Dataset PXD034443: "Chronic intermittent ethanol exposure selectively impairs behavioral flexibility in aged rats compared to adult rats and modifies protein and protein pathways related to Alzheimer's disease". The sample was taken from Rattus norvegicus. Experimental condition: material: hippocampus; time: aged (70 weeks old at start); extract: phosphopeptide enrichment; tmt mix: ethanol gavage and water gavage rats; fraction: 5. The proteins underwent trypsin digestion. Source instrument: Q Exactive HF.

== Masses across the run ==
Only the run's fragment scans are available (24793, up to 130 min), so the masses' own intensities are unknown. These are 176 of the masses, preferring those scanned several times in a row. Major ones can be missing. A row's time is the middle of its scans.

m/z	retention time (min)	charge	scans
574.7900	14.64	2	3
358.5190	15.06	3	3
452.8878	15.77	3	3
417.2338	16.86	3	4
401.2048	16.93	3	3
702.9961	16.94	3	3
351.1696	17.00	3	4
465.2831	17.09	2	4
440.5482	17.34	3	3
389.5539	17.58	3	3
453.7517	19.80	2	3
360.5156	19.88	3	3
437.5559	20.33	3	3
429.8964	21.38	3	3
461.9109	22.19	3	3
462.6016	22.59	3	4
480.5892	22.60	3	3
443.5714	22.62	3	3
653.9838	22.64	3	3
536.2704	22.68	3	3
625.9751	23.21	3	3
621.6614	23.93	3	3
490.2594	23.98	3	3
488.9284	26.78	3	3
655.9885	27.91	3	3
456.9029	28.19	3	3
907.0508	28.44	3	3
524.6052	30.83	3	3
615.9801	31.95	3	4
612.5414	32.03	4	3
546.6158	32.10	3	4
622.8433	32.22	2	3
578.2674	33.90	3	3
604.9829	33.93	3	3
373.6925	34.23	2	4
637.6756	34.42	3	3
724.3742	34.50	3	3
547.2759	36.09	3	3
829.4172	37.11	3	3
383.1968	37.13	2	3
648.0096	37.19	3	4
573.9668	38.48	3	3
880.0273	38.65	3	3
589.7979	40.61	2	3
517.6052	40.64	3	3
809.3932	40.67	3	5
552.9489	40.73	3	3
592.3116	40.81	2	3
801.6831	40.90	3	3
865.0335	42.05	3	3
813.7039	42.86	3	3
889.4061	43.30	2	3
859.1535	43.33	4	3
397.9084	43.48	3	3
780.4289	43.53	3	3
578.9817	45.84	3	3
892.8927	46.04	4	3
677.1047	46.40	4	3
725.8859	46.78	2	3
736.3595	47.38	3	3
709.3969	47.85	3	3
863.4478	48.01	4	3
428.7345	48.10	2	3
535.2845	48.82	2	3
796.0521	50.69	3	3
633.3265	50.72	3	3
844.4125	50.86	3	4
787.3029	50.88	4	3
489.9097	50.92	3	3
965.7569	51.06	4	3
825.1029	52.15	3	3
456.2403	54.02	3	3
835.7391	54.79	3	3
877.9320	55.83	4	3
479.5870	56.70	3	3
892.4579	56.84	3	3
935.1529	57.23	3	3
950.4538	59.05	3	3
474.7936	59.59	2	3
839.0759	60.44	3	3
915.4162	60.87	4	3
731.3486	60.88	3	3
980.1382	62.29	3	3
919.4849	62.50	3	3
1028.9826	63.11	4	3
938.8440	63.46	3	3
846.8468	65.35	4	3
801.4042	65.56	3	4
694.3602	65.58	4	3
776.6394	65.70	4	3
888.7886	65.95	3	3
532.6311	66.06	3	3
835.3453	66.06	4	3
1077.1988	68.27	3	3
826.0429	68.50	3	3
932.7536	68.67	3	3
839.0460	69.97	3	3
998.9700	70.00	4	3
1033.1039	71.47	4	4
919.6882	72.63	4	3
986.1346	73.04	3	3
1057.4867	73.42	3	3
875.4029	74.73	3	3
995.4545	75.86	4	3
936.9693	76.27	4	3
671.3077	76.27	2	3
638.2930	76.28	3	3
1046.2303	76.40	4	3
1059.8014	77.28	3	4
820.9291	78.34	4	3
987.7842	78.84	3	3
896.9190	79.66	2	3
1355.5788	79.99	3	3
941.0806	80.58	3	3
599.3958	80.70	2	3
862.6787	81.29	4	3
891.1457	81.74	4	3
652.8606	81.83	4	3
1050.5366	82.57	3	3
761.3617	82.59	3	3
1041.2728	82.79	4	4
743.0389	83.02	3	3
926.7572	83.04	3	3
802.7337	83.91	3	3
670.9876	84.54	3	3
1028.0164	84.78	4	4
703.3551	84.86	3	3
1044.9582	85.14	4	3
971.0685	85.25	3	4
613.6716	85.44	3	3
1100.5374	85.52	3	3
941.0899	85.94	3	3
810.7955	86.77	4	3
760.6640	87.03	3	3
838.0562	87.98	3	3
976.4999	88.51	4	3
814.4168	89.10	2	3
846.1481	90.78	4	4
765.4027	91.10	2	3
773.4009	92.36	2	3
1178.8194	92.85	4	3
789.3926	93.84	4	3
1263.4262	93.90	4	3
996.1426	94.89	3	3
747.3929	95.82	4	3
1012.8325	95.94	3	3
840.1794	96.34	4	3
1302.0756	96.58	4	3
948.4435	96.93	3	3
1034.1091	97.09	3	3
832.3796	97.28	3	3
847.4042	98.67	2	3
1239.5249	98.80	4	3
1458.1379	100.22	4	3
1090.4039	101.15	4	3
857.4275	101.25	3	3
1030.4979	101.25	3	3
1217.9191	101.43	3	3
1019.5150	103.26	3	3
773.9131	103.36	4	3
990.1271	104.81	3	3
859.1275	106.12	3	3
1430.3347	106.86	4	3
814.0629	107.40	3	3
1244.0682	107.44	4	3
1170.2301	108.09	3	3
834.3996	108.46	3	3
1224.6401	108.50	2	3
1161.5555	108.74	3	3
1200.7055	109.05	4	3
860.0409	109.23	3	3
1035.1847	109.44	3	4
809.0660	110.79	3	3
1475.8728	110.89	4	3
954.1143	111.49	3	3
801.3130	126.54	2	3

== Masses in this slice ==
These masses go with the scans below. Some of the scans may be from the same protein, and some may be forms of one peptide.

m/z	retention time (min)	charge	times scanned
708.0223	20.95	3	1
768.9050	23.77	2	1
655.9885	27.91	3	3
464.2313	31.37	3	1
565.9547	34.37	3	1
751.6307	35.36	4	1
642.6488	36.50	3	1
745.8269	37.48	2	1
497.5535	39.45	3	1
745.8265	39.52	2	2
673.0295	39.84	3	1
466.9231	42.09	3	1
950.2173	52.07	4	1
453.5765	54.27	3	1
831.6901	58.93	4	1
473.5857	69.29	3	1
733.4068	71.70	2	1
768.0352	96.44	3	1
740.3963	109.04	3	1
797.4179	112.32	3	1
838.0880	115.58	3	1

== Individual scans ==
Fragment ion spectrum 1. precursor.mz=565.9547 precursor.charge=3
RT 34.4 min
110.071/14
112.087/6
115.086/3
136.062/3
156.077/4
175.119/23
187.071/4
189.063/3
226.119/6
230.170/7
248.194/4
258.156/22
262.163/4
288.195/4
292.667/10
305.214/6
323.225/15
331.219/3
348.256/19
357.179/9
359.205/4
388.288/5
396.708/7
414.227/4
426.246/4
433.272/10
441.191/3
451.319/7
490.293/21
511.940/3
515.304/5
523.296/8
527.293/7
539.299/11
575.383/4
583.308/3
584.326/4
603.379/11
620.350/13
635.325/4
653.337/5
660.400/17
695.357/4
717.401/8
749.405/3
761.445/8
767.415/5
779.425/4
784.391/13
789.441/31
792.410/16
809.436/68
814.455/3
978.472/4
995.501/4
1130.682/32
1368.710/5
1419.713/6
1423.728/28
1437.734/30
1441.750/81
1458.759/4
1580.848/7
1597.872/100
Call: (tmtpro)-QGIGEPQS(ph)PSRR (99%)
Protein: EF-hand domain-containing protein D2 (Efhd2, Q4FZY0)
Ions assigned: 175.119: y1; 331.219: y2; 515.304: y4; 258.156: y4^2; 433.272: b1; 490.293: b2; 603.379: b3; 660.400: b4; 789.441: b5; 584.326: y5-H3PO4; 292.667: y5-H3PO4^2; 809.436: y7-H3PO4; 995.501: y9-H3PO4; 583.308: y11-H3PO4^2; 575.383: a3; 761.445: a5; 357.179: int(GIGE); 112.087: immonium R-NH3; 305.214: whole tag

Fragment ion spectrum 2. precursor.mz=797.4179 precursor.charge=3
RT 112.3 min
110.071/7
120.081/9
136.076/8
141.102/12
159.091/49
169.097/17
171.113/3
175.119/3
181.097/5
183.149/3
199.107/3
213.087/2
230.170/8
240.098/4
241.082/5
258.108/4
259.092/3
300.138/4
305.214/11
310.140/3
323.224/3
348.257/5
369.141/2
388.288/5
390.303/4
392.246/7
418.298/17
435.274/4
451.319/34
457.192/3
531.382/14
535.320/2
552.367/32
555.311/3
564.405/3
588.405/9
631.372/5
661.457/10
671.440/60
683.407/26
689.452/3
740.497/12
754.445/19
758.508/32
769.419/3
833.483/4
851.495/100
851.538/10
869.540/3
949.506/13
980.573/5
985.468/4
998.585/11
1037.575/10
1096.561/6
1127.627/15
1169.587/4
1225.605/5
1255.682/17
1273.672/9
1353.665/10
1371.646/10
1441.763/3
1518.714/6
Call: (tmtpro)-LLGT(ph)PTEEQWPAMTK(tmtpro) (95%)
Protein: Cyclin-dependent kinase 5 (Cdk5, Q03114)
Ions assigned: 451.319: y1; 552.367: y2; 683.407: y3; 754.445: y4; 851.495: y5; 1037.575: y6; 418.298: b1; 531.382: b2; 588.405: b3; 769.419: b4; 1096.561: b7; 1225.605: b8; 1353.665: b9; 833.483: y5-H2O; 671.440: b4-H3PO4; 869.540: b6-H3PO4; 949.506: b6-H2O; 998.585: b7-H3PO4; 1127.627: b8-H3PO4; 1255.682: b9-H3PO4; 1441.763: b10-H3PO4; 390.303: a1; 141.102: int(PA-CO); 169.097: int(PA); 171.113: int(LG); 181.097: int(PT-H2O); 199.107: int(PT); 240.098: int(EQ-H2O); 241.082: int(EE-H2O); 258.108: int(EQ); 259.092: int(EE); 300.138: int(PAM); 457.192: int(PTEE); 159.091: immonium W; 305.214: whole tag

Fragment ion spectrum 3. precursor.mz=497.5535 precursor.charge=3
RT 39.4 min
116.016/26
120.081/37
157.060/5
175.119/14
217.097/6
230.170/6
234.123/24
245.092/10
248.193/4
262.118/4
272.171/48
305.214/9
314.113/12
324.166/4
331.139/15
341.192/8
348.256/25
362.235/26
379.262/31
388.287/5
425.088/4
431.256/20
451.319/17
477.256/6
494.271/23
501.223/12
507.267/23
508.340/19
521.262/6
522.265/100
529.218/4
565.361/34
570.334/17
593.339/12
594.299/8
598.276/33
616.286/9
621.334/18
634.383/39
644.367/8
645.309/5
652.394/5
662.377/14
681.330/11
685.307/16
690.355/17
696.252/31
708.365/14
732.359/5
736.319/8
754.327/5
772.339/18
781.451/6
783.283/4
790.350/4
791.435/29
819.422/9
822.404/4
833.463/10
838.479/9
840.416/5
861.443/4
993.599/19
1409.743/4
Call: (tmtpro)-GC(cam)VSSPC(cam)S(ph)PR (99%)
Protein: RCG21437, isoform CRA_c (rCG_21437, A6J003)
Ions assigned: 175.119: y1; 272.171: y2; 696.252: y5; 783.283: y6; 362.235: b1; 522.265: b2; 621.334: b3; 708.365: b4; 341.192: y3-H3PO4; 501.223: y4-H3PO4; 598.276: y5-H3PO4; 685.307: y6-H3PO4; 772.339: y7-H3PO4; 690.355: b4-H2O; 494.271: a2; 593.339: a3; 425.088: int(PC(cam)S(ph)); 305.214: whole tag

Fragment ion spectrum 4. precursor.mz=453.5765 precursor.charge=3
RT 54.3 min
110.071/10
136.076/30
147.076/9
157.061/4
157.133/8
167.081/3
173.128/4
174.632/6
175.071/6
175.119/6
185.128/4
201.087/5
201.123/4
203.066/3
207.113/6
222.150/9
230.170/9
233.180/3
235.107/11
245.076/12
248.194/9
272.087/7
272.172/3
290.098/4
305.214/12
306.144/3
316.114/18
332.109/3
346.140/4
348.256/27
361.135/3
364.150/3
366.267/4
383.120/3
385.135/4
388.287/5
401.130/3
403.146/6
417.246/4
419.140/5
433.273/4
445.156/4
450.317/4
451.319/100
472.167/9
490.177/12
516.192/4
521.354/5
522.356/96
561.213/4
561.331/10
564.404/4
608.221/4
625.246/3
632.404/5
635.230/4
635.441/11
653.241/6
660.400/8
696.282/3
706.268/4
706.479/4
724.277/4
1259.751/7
Call: SSDEAYAIAK(tmtpro) (99%)
Protein: Succinate--CoA ligase [ADP-forming] subunit beta, mitochondrial (Sucla2, A0A8I6A1U8)
Ions assigned: 451.319: y1; 522.356: y2; 635.441: y3; 706.479: y4; 175.071: b2; 290.098: b3; 419.140: b4; 490.177: b5; 653.241: b6; 724.277: b7; 157.061: b2-H2O; 272.087: b3-H2O; 401.130: b4-H2O; 472.167: b5-H2O; 635.230: b6-H2O; 706.268: b7-H2O; 147.076: a2; 625.246: a6; 696.282: a7; 157.133: int(AI-CO); 185.128: int(AI); 201.087: int(EA); 203.066: int(SD); 207.113: int(AY-CO); 235.107: int(AY); 245.076: int(DE); 306.144: int(AYA); 316.114: int(DEA); 332.109: int(SDE); 346.140: int(EAY-H2O); 364.150: int(EAY); 403.146: int(SDEA); 136.076: immonium Y; 305.214: whole tag

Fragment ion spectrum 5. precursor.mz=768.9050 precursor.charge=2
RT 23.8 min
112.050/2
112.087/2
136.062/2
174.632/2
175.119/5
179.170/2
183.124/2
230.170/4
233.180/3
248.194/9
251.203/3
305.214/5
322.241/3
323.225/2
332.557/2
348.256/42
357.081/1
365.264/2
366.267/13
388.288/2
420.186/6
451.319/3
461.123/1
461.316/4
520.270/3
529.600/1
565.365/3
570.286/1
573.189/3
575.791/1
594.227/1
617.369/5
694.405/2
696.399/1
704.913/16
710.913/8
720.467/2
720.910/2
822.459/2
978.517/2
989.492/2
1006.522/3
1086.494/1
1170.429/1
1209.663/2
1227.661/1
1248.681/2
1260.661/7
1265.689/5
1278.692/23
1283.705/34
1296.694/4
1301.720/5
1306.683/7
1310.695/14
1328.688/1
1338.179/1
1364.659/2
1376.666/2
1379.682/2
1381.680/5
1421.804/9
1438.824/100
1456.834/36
Call: (tmtpro)-RSS(ph)QENK(tmtpro) (50%); else (tmtpro)-RS(ph)SQENK(tmtpro) (40%)
The doubt is over which residue is modified.
Protein: Formin 1 (Fmn1, D4A4Y9)
Ions assigned for the first candidate: 451.319: y1; 565.365: y2; 694.405: y3; 822.459: y4; 461.316: b1; 1086.494: b6; 978.517: y6-H3PO4; 617.369: b3-H3PO4; 112.087: immonium R-NH3; 305.214: whole tag

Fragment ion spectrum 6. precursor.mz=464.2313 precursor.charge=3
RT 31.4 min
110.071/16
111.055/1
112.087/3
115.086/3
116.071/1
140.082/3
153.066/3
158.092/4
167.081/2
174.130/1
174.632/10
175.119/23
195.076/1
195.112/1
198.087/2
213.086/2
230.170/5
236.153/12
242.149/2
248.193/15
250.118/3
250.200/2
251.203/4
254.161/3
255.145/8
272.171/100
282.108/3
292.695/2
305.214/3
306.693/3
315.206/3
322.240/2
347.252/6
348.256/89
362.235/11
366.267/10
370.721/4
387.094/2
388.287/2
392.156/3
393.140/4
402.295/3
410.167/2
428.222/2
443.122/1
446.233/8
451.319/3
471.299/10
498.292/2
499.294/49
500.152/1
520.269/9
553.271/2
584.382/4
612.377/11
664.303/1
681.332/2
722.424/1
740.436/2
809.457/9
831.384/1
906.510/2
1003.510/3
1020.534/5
Call: (tmtpro)-GHLQS(ph)PDPR (99%)
Protein: G patch domain containing 8 (Gpatch8, A0A8I6G8E6)
Ions assigned: 175.119: y1; 272.171: y2; 362.235: b1; 499.294: b2; 612.377: b3; 306.693: b3^2; 740.436: b4; 370.721: b4^2; 158.092: y1-NH3; 254.161: y2-H2O; 255.145: y2-NH3; 553.271: y5-H3PO4; 681.332: y6-H3PO4; 722.424: b4-H2O; 809.457: b5-H3PO4; 906.510: b6-H3PO4; 471.299: a2; 584.382: a3; 213.086: int(PD); 242.149: int(LQ); 110.071: immonium H; 112.087: immonium R-NH3; 305.214: whole tag

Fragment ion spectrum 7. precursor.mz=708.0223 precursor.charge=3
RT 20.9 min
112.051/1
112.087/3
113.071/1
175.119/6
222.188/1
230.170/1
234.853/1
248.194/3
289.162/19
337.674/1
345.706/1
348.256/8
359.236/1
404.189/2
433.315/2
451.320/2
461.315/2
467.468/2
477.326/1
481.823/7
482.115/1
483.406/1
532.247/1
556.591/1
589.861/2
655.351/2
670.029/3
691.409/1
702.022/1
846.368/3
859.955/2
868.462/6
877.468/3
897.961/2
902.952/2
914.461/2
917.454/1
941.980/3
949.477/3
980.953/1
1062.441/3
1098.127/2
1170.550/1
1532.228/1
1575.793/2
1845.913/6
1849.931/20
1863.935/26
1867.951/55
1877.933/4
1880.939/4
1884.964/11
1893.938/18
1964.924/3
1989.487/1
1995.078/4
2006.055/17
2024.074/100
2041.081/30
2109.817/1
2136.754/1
Call: (tmtpro)-RK(tmtpro)S(ph)SEGQEQDGGR (99%)
Protein: Unc-80 homolog, NALCN channel complex subunit (Unc80, D3ZXX3)
Ions assigned: 175.119: y1; 289.162: y3; 404.189: y4; 532.247: y5; 846.368: y8; 1062.441: y10; 461.315: b1; 917.454: b10^2; 481.823: b3-H3PO4^2; 589.861: b5-H3PO4^2; 868.462: b10-H3PO4^2; 702.022: parent-H2O^3; 112.087: immonium R-NH3

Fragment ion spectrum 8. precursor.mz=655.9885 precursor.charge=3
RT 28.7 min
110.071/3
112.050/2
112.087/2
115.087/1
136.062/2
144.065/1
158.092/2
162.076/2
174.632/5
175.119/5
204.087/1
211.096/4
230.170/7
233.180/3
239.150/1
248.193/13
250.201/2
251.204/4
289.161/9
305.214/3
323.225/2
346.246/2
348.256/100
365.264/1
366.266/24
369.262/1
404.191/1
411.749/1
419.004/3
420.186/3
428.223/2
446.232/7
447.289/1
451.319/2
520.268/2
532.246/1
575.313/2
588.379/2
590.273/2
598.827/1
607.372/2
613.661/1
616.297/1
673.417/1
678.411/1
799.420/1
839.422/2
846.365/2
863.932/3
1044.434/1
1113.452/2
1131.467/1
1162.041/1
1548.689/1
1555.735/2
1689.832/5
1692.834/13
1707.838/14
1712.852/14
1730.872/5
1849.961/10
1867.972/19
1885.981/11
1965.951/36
Against scan 7, the neutral mass is about 156.10 Da lighter. The peaks in common include that scan's y1, y3, y4, y5 and y8.
Call: (tmtpro)-K(tmtpro)SS(ph)EGQEQDGGR (75%); else (tmtpro)-K(tmtpro)S(ph)SEGQEQDGGR (15%)
The doubt is over which residue is modified.
Protein: Unc-80 homolog, NALCN channel complex subunit (Unc80, D3ZXX3)
Ions assigned for the first candidate: 175.119: y1; 289.161: y3; 404.191: y4; 532.246: y5; 846.365: y8; 369.262: b1^2; 158.092: y1-NH3; 1044.434: y10-H3PO4; 1131.467: y11-H3PO4; 447.289: b3-H3PO4^2; 1965.951: parent; 112.087: immonium R-NH3; 305.214: whole tag

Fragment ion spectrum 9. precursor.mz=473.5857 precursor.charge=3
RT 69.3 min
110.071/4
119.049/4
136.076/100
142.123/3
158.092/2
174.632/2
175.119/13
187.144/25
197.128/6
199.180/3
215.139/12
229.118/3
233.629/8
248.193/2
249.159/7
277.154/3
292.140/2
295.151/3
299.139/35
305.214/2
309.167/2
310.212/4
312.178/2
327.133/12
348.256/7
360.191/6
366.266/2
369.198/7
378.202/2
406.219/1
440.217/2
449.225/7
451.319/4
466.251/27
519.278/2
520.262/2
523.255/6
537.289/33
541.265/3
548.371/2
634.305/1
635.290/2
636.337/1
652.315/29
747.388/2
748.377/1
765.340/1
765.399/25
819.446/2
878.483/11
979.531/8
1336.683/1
Call: unknown

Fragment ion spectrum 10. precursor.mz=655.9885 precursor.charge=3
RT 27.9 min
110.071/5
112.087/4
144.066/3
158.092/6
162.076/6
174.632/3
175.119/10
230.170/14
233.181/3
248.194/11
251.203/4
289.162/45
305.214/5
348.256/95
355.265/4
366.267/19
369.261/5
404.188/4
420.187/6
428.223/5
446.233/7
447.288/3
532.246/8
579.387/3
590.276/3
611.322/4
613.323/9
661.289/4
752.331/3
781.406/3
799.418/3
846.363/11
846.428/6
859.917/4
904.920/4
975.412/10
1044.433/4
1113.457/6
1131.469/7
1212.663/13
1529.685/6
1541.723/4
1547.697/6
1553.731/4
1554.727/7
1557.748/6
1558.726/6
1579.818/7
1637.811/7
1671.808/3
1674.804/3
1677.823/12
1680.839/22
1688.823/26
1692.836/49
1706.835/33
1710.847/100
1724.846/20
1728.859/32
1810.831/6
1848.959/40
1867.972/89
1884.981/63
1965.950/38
Against scan 7, the neutral mass is about 156.10 Da lighter. Shared peaks include that scan's y1, y3, y4, y5 and y8.
Call: (tmtpro)-K(tmtpro)SS(ph)EGQEQDGGR (80%); else (tmtpro)-K(tmtpro)S(ph)SEGQEQDGGR (10%)
The doubt is over which residue is modified.
Protein: Unc-80 homolog, NALCN channel complex subunit (Unc80, D3ZXX3)
Ions assigned for the first candidate: 175.119: y1; 289.162: y3; 404.188: y4; 532.246: y5; 661.289: y6; 846.363: y8; 975.412: y9; 369.261: b1^2; 158.092: y1-NH3; 1044.433: y10-H3PO4; 1131.469: y11-H3PO4; 447.288: b3-H3PO4^2; 1579.818: b9-H3PO4; 1965.950: parent; 112.087: immonium R-NH3; 305.214: whole tag

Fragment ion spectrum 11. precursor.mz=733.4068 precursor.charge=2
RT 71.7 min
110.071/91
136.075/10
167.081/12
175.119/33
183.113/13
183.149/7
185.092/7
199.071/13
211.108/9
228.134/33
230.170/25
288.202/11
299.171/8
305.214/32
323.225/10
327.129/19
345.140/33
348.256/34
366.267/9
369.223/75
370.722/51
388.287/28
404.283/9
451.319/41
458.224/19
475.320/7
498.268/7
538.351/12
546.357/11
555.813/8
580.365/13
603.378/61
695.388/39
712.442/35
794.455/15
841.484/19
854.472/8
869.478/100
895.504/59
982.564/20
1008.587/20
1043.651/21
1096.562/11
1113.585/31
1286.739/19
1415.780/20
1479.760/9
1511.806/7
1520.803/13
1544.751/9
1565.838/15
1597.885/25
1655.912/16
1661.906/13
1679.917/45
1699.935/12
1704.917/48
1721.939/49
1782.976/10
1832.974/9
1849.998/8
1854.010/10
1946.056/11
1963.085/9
Call: DTQLITVDEK(tmtpro) (99%)
Protein: NADH dehydrogenase [ubiquinone] iron-sulfur protein 4, mitochondrial (Ndufs4, Q5XIF3)
Ions assigned: 451.319: y1; 580.365: y2; 695.388: y3; 794.455: y4; 895.504: y5; 1008.587: y6; 345.140: b3; 458.224: b4; 199.071: b2-H2O; 327.129: b3-H2O; 305.214: whole tag

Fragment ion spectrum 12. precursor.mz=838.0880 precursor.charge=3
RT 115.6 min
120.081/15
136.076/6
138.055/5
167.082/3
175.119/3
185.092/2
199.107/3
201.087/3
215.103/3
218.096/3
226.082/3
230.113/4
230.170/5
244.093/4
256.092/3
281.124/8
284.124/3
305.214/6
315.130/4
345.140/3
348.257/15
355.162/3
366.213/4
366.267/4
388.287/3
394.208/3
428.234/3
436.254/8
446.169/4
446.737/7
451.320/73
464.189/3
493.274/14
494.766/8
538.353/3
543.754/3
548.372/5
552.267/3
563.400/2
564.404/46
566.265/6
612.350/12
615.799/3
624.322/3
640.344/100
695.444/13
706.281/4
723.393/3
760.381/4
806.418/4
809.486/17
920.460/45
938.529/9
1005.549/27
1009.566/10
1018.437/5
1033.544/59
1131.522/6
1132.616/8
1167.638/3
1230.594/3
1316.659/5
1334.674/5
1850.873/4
Call: (tmtpro)-MGFPS(ph)NIVDSAAENMIK(tmtpro) (99%)
Protein: Succinate--CoA ligase [ADP-forming] subunit beta, mitochondrial (Sucla2, A0A8I6A1U8)
Ions assigned: 451.320: y1; 564.404: y2; 695.444: y3; 809.486: y4; 938.529: y5; 1009.566: y6; 1167.638: y8; 436.254: b1; 493.274: b2; 640.344: b3; 1018.437: b6; 1131.522: b7; 1230.594: b8; 806.418: b5-H3PO4; 920.460: b6-H3PO4; 1033.544: b7-H3PO4; 1132.616: b8-H3PO4; 1334.674: b10-H3PO4; 1850.873: b15-H3PO4; 612.350: a3; 201.087: int(AE); 215.103: int(VD); 226.082: int(EN-H2O); 230.113: int(SAA); 244.093: int(EN); 315.130: int(AEN); 345.140: int(DSAA); 446.169: int(AENM); 706.281: int(PS(ph)NIVD); 120.081: immonium F; 305.214: whole tag

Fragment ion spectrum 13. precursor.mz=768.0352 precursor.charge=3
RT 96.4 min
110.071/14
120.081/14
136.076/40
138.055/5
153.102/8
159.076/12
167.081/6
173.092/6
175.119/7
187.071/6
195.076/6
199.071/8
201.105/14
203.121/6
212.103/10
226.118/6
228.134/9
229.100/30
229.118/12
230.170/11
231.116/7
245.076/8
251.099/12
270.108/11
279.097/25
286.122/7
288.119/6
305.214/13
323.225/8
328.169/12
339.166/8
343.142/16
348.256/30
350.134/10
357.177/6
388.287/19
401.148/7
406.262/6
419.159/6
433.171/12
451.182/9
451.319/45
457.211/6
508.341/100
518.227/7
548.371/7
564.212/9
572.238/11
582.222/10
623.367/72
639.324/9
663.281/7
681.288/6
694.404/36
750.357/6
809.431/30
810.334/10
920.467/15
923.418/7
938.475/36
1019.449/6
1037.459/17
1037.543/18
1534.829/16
Call: YDATMVEINPMVEDADGK(tmtpro) (99%)
Protein: Succinate--CoA ligase [ADP-forming] subunit beta, mitochondrial (Sucla2, A0A8I6A1U8)
Ions assigned: 451.319: y1; 508.341: y2; 623.367: y3; 694.404: y4; 809.431: y5; 938.475: y6; 1037.543: y7; 279.097: b2; 350.134: b3; 451.182: b4; 582.222: b5; 681.288: b6; 810.334: b7; 923.418: b8; 1037.459: b9; 920.467: y6-H2O; 433.171: b4-H2O; 564.212: b5-H2O; 663.281: b6-H2O; 1019.449: b9-H2O; 159.076: int(DA-CO); 173.092: int(AT); 187.071: int(DA); 201.105: int(PM-CO); 203.121: int(MV-CO); 212.103: int(NP); 228.134: int(IN); 229.100: int(PM); 229.118: int(VE); 231.116: int(MV); 245.076: int(ED); 270.108: int(DAT-H2O); 288.119: int(DAT); 328.169: int(PMV); 339.166: int(EIN-H2O); 343.142: int(NPM); 357.177: int(EIN); 419.159: int(DATM); 457.211: int(PMVE); 572.238: int(PMVED); 136.076: immonium Y; 305.214: whole tag

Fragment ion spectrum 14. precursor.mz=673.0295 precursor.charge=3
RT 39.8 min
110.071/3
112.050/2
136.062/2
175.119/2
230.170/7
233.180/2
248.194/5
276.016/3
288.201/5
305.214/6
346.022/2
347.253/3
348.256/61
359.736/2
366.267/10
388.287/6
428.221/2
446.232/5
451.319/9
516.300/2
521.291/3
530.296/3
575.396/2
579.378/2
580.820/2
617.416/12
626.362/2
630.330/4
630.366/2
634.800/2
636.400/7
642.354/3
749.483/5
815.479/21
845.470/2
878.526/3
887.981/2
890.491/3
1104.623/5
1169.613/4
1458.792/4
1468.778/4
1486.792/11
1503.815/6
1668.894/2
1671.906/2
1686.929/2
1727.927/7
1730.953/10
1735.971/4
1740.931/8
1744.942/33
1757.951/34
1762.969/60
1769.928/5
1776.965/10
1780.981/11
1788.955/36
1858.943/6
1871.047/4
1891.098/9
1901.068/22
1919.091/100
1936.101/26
Call: (tmtpro)-RRES(ph)PEELGQK(tmtpro) (90%)
Protein: Formin 1 (Fmn1, D4A4Y9)
Ions assigned: 451.319: y1; 579.378: y2; 636.400: y3; 749.483: y4; 878.526: y5; 1104.623: y7; 617.416: b2; 634.800: b7^2; 1458.792: y10-H3PO4; 815.479: b4-H3PO4; 521.291: b6-H3PO4^2; 642.354: b8-H3PO4^2; 1468.778: b10-H3PO4; 305.214: whole tag

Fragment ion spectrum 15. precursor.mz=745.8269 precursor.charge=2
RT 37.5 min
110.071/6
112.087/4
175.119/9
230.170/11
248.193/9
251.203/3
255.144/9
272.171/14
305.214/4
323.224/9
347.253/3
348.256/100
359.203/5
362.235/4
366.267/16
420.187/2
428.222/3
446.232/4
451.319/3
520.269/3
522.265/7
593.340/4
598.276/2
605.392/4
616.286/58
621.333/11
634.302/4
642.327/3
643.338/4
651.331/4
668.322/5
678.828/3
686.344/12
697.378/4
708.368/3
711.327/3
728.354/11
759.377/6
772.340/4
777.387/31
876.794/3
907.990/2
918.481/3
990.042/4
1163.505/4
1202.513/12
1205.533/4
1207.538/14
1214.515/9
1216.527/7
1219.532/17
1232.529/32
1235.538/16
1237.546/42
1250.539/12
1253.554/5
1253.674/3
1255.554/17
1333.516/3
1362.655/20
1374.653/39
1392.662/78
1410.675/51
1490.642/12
Same neutral mass as scan 3, in a different charge state, but 2 min earlier. A modification may sit on another residue here, which would move the fragments between the two sites. Shared peaks include scan 3's b1, b2, b3, b4, y1 and y2.
Call: (tmtpro)-GC(cam)VSS(ph)PC(cam)SPR (98%)
Protein: RCG21437, isoform CRA_c (rCG_21437, A6J003)
Ions assigned: 175.119: y1; 272.171: y2; 359.203: y3; 616.286: y5; 362.235: b1; 522.265: b2; 621.333: b3; 708.368: b4; 255.144: y2-NH3; 598.276: y5-H2O; 772.340: y7-H3PO4; 777.387: b5-H3PO4; 593.340: a3; 1490.642: parent; 112.087: immonium R-NH3; 305.214: whole tag

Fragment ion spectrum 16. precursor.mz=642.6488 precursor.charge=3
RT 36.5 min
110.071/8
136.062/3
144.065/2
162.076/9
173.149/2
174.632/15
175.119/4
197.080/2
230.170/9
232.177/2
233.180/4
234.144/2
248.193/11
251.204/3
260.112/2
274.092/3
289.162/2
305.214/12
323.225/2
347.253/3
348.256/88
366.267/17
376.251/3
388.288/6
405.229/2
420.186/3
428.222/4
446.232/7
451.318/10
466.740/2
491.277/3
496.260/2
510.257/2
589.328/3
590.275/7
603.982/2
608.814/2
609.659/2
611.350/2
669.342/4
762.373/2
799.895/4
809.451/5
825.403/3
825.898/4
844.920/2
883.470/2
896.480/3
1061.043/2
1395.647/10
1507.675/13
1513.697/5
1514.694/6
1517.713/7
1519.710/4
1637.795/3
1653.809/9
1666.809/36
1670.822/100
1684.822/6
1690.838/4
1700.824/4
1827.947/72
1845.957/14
Call: (tmtpro)-ADS(ph)RSESPTC(cam)K(tmtpro) (50%); else (tmtpro)-ADSRS(ph)ESPTC(cam)K(tmtpro) (45%)
The doubt is over which residue is modified.
Protein: FXYD domain-containing ion transport regulator 7 (Fxyd7, P59649)
Ions assigned for the first candidate: 451.318: y1; 611.350: y2; 809.451: y4; 405.229: y4^2; 896.480: y5; 376.251: b1; 491.277: b2; 669.342: y9-H3PO4^2; 466.740: b6-H3PO4^2; 510.257: b7-H3PO4^2; 348.256: a1; 305.214: whole tag

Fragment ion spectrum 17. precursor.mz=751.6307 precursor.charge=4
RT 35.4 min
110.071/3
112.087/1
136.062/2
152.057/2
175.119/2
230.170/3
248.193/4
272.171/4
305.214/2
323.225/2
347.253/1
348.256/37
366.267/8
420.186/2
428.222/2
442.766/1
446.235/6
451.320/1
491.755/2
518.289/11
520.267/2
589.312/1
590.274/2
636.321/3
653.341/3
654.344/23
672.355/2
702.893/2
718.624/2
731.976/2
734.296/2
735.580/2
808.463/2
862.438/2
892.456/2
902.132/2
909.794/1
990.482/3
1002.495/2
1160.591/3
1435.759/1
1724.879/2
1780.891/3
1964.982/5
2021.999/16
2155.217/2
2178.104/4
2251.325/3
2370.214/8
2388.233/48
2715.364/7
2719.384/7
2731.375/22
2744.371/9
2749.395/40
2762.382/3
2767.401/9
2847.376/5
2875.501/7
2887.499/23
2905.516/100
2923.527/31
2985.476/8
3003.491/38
Call: (tmtpro)-GSS(ph)PIRGPSGPPSHQGLGGPGHRPSSR (85%); else (tmtpro)-GS(ph)SPIRGPSGPPSHQGLGGPGHRPSSR (5%)
The doubt is over which residue is modified.
Protein: RCG21437, isoform CRA_c (rCG_21437, A6J003)
Ions assigned for the first candidate: 175.119: y1; 446.235: y4; 589.312: y12^2; 653.341: y13^2; 862.438: y17^2; 1780.891: y18; 1964.982: y20; 2021.999: y21; 2178.104: y22; 2388.233: y24; 491.755: b6^2; 520.267: b7^2; 428.222: y4-H2O; 990.482: y10-NH3; 1160.591: y12-NH3; 1002.495: y21-H2O^2; 2370.214: y24-H2O; 518.289: b3-H3PO4; 442.766: b6-H3PO4^2; 3003.491: parent; 110.071: immonium H; 112.087: immonium R-NH3; 305.214: whole tag

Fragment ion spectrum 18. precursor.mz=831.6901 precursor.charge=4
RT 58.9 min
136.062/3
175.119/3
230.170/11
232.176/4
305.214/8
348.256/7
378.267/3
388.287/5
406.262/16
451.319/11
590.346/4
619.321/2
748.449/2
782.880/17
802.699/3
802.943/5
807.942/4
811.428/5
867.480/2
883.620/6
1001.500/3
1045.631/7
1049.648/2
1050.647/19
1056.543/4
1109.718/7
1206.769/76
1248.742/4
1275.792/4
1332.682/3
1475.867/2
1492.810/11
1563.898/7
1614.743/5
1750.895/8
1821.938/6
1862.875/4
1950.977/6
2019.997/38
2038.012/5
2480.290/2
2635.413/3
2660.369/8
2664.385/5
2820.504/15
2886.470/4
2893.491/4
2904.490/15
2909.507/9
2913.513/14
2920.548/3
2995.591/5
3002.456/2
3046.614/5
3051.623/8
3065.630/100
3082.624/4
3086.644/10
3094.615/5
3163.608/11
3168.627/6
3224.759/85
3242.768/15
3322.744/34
Call: (tmtpro)-TPSPK(tmtpro)EEDEEAES(ph)PPEK(tmtpro)K(tmtpro) (99%)
Protein: Nuclear ubiquitous casein and cyclin-dependent kinase substrate 1 (Nucks1, Q9EPJ0)
Ions assigned: 451.319: y1; 883.620: y2; 1109.718: y4; 1206.769: y5; 406.262: b1; 590.346: b3; 1248.742: b6; 1492.810: b8; 811.428: b9^2; 1750.895: b10; 1821.938: b11; 1950.977: b12; 1275.792: y6-H3PO4; 1475.867: y8-H3PO4; 867.480: y10-H3PO4^2; 2820.504: y17-H3PO4; 2019.997: b13-H3PO4; 378.267: a1; 305.214: whole tag

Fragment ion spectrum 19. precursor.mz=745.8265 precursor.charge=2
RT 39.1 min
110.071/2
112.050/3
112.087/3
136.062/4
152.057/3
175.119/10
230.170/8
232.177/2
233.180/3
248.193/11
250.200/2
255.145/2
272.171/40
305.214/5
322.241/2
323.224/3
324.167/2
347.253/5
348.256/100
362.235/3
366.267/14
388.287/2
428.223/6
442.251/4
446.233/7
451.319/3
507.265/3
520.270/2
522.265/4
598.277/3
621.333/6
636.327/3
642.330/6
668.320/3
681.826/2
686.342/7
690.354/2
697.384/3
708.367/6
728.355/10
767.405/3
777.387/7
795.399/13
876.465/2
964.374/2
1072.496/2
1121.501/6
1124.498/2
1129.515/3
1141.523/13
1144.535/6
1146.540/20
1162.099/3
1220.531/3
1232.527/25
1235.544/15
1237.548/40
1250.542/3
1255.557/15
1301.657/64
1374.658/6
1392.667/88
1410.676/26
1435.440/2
The same neutral mass as scan 3, at another charge and at about the same time. Recurring here: scan 3's b1, b2, b3, b4, y1 and y2.
Call: (tmtpro)-GC(cam)VSSPC(cam)S(ph)PR (99%)
Protein: RCG21437, isoform CRA_c (rCG_21437, A6J003)
Ions assigned: 175.119: y1; 272.171: y2; 362.235: b1; 522.265: b2; 621.333: b3; 708.367: b4; 795.399: b5; 255.145: y2-NH3; 598.277: y5-H3PO4; 690.354: b4-H2O; 777.387: b5-H2O; 1121.501: b8-H3PO4; 767.405: a5; 112.087: immonium R-NH3; 305.214: whole tag

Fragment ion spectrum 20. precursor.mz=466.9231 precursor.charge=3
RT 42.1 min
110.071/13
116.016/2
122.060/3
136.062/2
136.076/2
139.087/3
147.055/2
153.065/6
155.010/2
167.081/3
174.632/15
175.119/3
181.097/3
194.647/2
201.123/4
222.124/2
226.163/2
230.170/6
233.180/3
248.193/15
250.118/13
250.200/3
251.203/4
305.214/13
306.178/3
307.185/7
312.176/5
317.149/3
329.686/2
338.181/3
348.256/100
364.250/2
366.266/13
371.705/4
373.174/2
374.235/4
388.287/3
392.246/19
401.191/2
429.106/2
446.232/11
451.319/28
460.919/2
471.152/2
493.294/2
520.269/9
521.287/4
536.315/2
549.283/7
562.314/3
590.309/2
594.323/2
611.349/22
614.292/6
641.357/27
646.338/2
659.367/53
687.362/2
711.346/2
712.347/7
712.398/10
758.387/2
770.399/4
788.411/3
Call: (tmtpro)-SES(-h2o)PTC(cam)K(tmtpro) (85%)
Protein: FXYD domain-containing ion transport regulator 7 (Fxyd7, P59649)
Ions assigned: 451.319: y1; 226.163: y1^2; 611.349: y2; 306.178: y2^2; 712.398: y3; 392.246: b1; 521.287: b2; 590.309: b3; 687.362: b4; 788.411: b5; 594.323: y2-NH3; 770.399: b5-H2O; 364.250: a1; 493.294: a2; 562.314: a3; 659.367: a4; 460.919: parent-H2O^3; 305.214: whole tag

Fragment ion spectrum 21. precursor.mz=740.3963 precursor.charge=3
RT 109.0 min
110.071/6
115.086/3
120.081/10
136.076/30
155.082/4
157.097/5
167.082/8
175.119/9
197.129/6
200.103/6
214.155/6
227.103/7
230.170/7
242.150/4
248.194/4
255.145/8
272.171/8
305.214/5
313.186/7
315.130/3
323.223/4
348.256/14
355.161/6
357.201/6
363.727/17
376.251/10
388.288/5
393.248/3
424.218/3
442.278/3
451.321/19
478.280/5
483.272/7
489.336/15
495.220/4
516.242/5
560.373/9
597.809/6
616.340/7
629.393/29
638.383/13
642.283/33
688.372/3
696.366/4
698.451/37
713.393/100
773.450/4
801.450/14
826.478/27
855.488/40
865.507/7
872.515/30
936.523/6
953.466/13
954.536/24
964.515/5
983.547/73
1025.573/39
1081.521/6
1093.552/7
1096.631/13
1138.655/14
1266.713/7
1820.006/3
Call: (tmtpro)-ALAS(ph)PEQLAQLPSSGLPR (99%)
Protein: RCG21437, isoform CRA_c (rCG_21437, A6J003)
Ions assigned: 175.119: y1; 272.171: y2; 442.278: y4; 616.340: y6; 713.393: y7; 357.201: y7^2; 826.478: y8; 954.536: y9; 1025.573: y10; 1138.655: y11; 1266.713: y12; 376.251: b1; 489.336: b2; 560.373: b3; 953.466: b6; 1081.521: b7; 255.145: y2-NH3; 696.366: y7-NH3; 936.523: y9-H2O; 629.393: b4-H3PO4; 855.488: b6-H3PO4; 983.547: b7-H3PO4; 1096.631: b8-H3PO4; 348.256: a1; 200.103: int(AQ); 214.155: int(QL-CO); 227.103: int(PE); 242.150: int(QL); 313.186: int(QLA); 355.161: int(PEQ); 305.214: whole tag

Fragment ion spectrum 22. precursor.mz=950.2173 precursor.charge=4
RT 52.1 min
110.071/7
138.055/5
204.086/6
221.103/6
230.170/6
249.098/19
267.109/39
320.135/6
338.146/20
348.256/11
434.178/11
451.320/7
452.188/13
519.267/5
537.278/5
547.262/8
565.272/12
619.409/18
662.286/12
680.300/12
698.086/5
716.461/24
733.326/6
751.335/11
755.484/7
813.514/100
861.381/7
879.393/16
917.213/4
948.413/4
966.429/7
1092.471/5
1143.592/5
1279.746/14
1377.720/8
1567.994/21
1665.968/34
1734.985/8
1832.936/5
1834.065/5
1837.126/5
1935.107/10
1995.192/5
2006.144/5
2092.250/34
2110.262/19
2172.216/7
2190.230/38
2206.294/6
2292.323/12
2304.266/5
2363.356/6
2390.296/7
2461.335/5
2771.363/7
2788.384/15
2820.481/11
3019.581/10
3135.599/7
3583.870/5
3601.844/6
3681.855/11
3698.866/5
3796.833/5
Call: none found

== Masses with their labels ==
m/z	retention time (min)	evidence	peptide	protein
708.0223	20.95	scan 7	(tmtpro)-RK(tmtpro)S(ph)SEGQEQDGGR	Unc80
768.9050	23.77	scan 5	(tmtpro)-RSS(ph)QENK(tmtpro) (site uncertain)	Fmn1
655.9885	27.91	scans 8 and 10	(tmtpro)-K(tmtpro)SS(ph)EGQEQDGGR (site uncertain)	Unc80
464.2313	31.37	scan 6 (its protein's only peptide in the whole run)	(tmtpro)-GHLQS(ph)PDPR	Gpatch8 (rests on one peptide)
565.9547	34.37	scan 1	(tmtpro)-QGIGEPQS(ph)PSRR	Efhd2
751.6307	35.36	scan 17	(tmtpro)-GSS(ph)PIRGPSGPPSHQGLGGPGHRPSSR (site uncertain)	RCG21437, isoform CRA_c (A6J003)
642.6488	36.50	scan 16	(tmtpro)-ADS(ph)RSESPTC(cam)K(tmtpro) (site uncertain)	Fxyd7
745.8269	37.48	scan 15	(tmtpro)-GC(cam)VSS(ph)PC(cam)SPR	RCG21437, isoform CRA_c (A6J003)
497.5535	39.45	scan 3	(tmtpro)-GC(cam)VSSPC(cam)S(ph)PR	RCG21437, isoform CRA_c (A6J003)
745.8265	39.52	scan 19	(tmtpro)-GC(cam)VSSPC(cam)S(ph)PR	RCG21437, isoform CRA_c (A6J003)
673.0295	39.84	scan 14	(tmtpro)-RRES(ph)PEELGQK(tmtpro)	Fmn1
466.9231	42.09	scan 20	(tmtpro)-SES(-h2o)PTC(cam)K(tmtpro)	Fxyd7
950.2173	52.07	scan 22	unknown	-
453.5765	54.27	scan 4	SSDEAYAIAK(tmtpro)	Sucla2
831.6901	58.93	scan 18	(tmtpro)-TPSPK(tmtpro)EEDEEAES(ph)PPEK(tmtpro)K(tmtpro)	Nucks1
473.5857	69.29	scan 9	unknown	-
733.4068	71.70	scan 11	DTQLITVDEK(tmtpro)	Ndufs4
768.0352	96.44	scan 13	YDATMVEINPMVEDADGK(tmtpro)	Sucla2
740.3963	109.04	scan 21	(tmtpro)-ALAS(ph)PEQLAQLPSSGLPR	RCG21437, isoform CRA_c (A6J003)
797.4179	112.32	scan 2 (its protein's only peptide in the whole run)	(tmtpro)-LLGT(ph)PTEEQWPAMTK(tmtpro)	Cdk5 (rests on one peptide)
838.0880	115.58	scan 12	(tmtpro)-MGFPS(ph)NIVDSAAENMIK(tmtpro)	Sucla2

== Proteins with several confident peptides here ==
- Scans 3, 15, 17, 19 and 21: 3 peptides of RCG21437, isoform CRA_c (rCG_21437, A6J003). These scans cover residues 37-73 and 146-163 of its 174 residues.
- Scans 4, 12 and 13: 3 peptides of Succinate--CoA ligase [ADP-forming] subunit beta, mitochondrial (Sucla2, A0A8I6A1U8). These scans cover residues 81-90, 228-244 and 252-269 of its 451 residues.
- Scans 5 and 14: 2 peptides of Formin 1 (Fmn1, D4A4Y9). These scans cover residues 151-157 and 165-175 of its 1429 residues.
- Scans 7, 8 and 10: 2 peptides of Unc-80 homolog, NALCN channel complex subunit (Unc80, D3ZXX3). These scans cover residues 4-16 of its 3332 residues.
- Scans 16 and 20: 2 peptides of FXYD domain-containing ion transport regulator 7 (Fxyd7, P59649). These scans cover residues 54-64 of its 80 residues.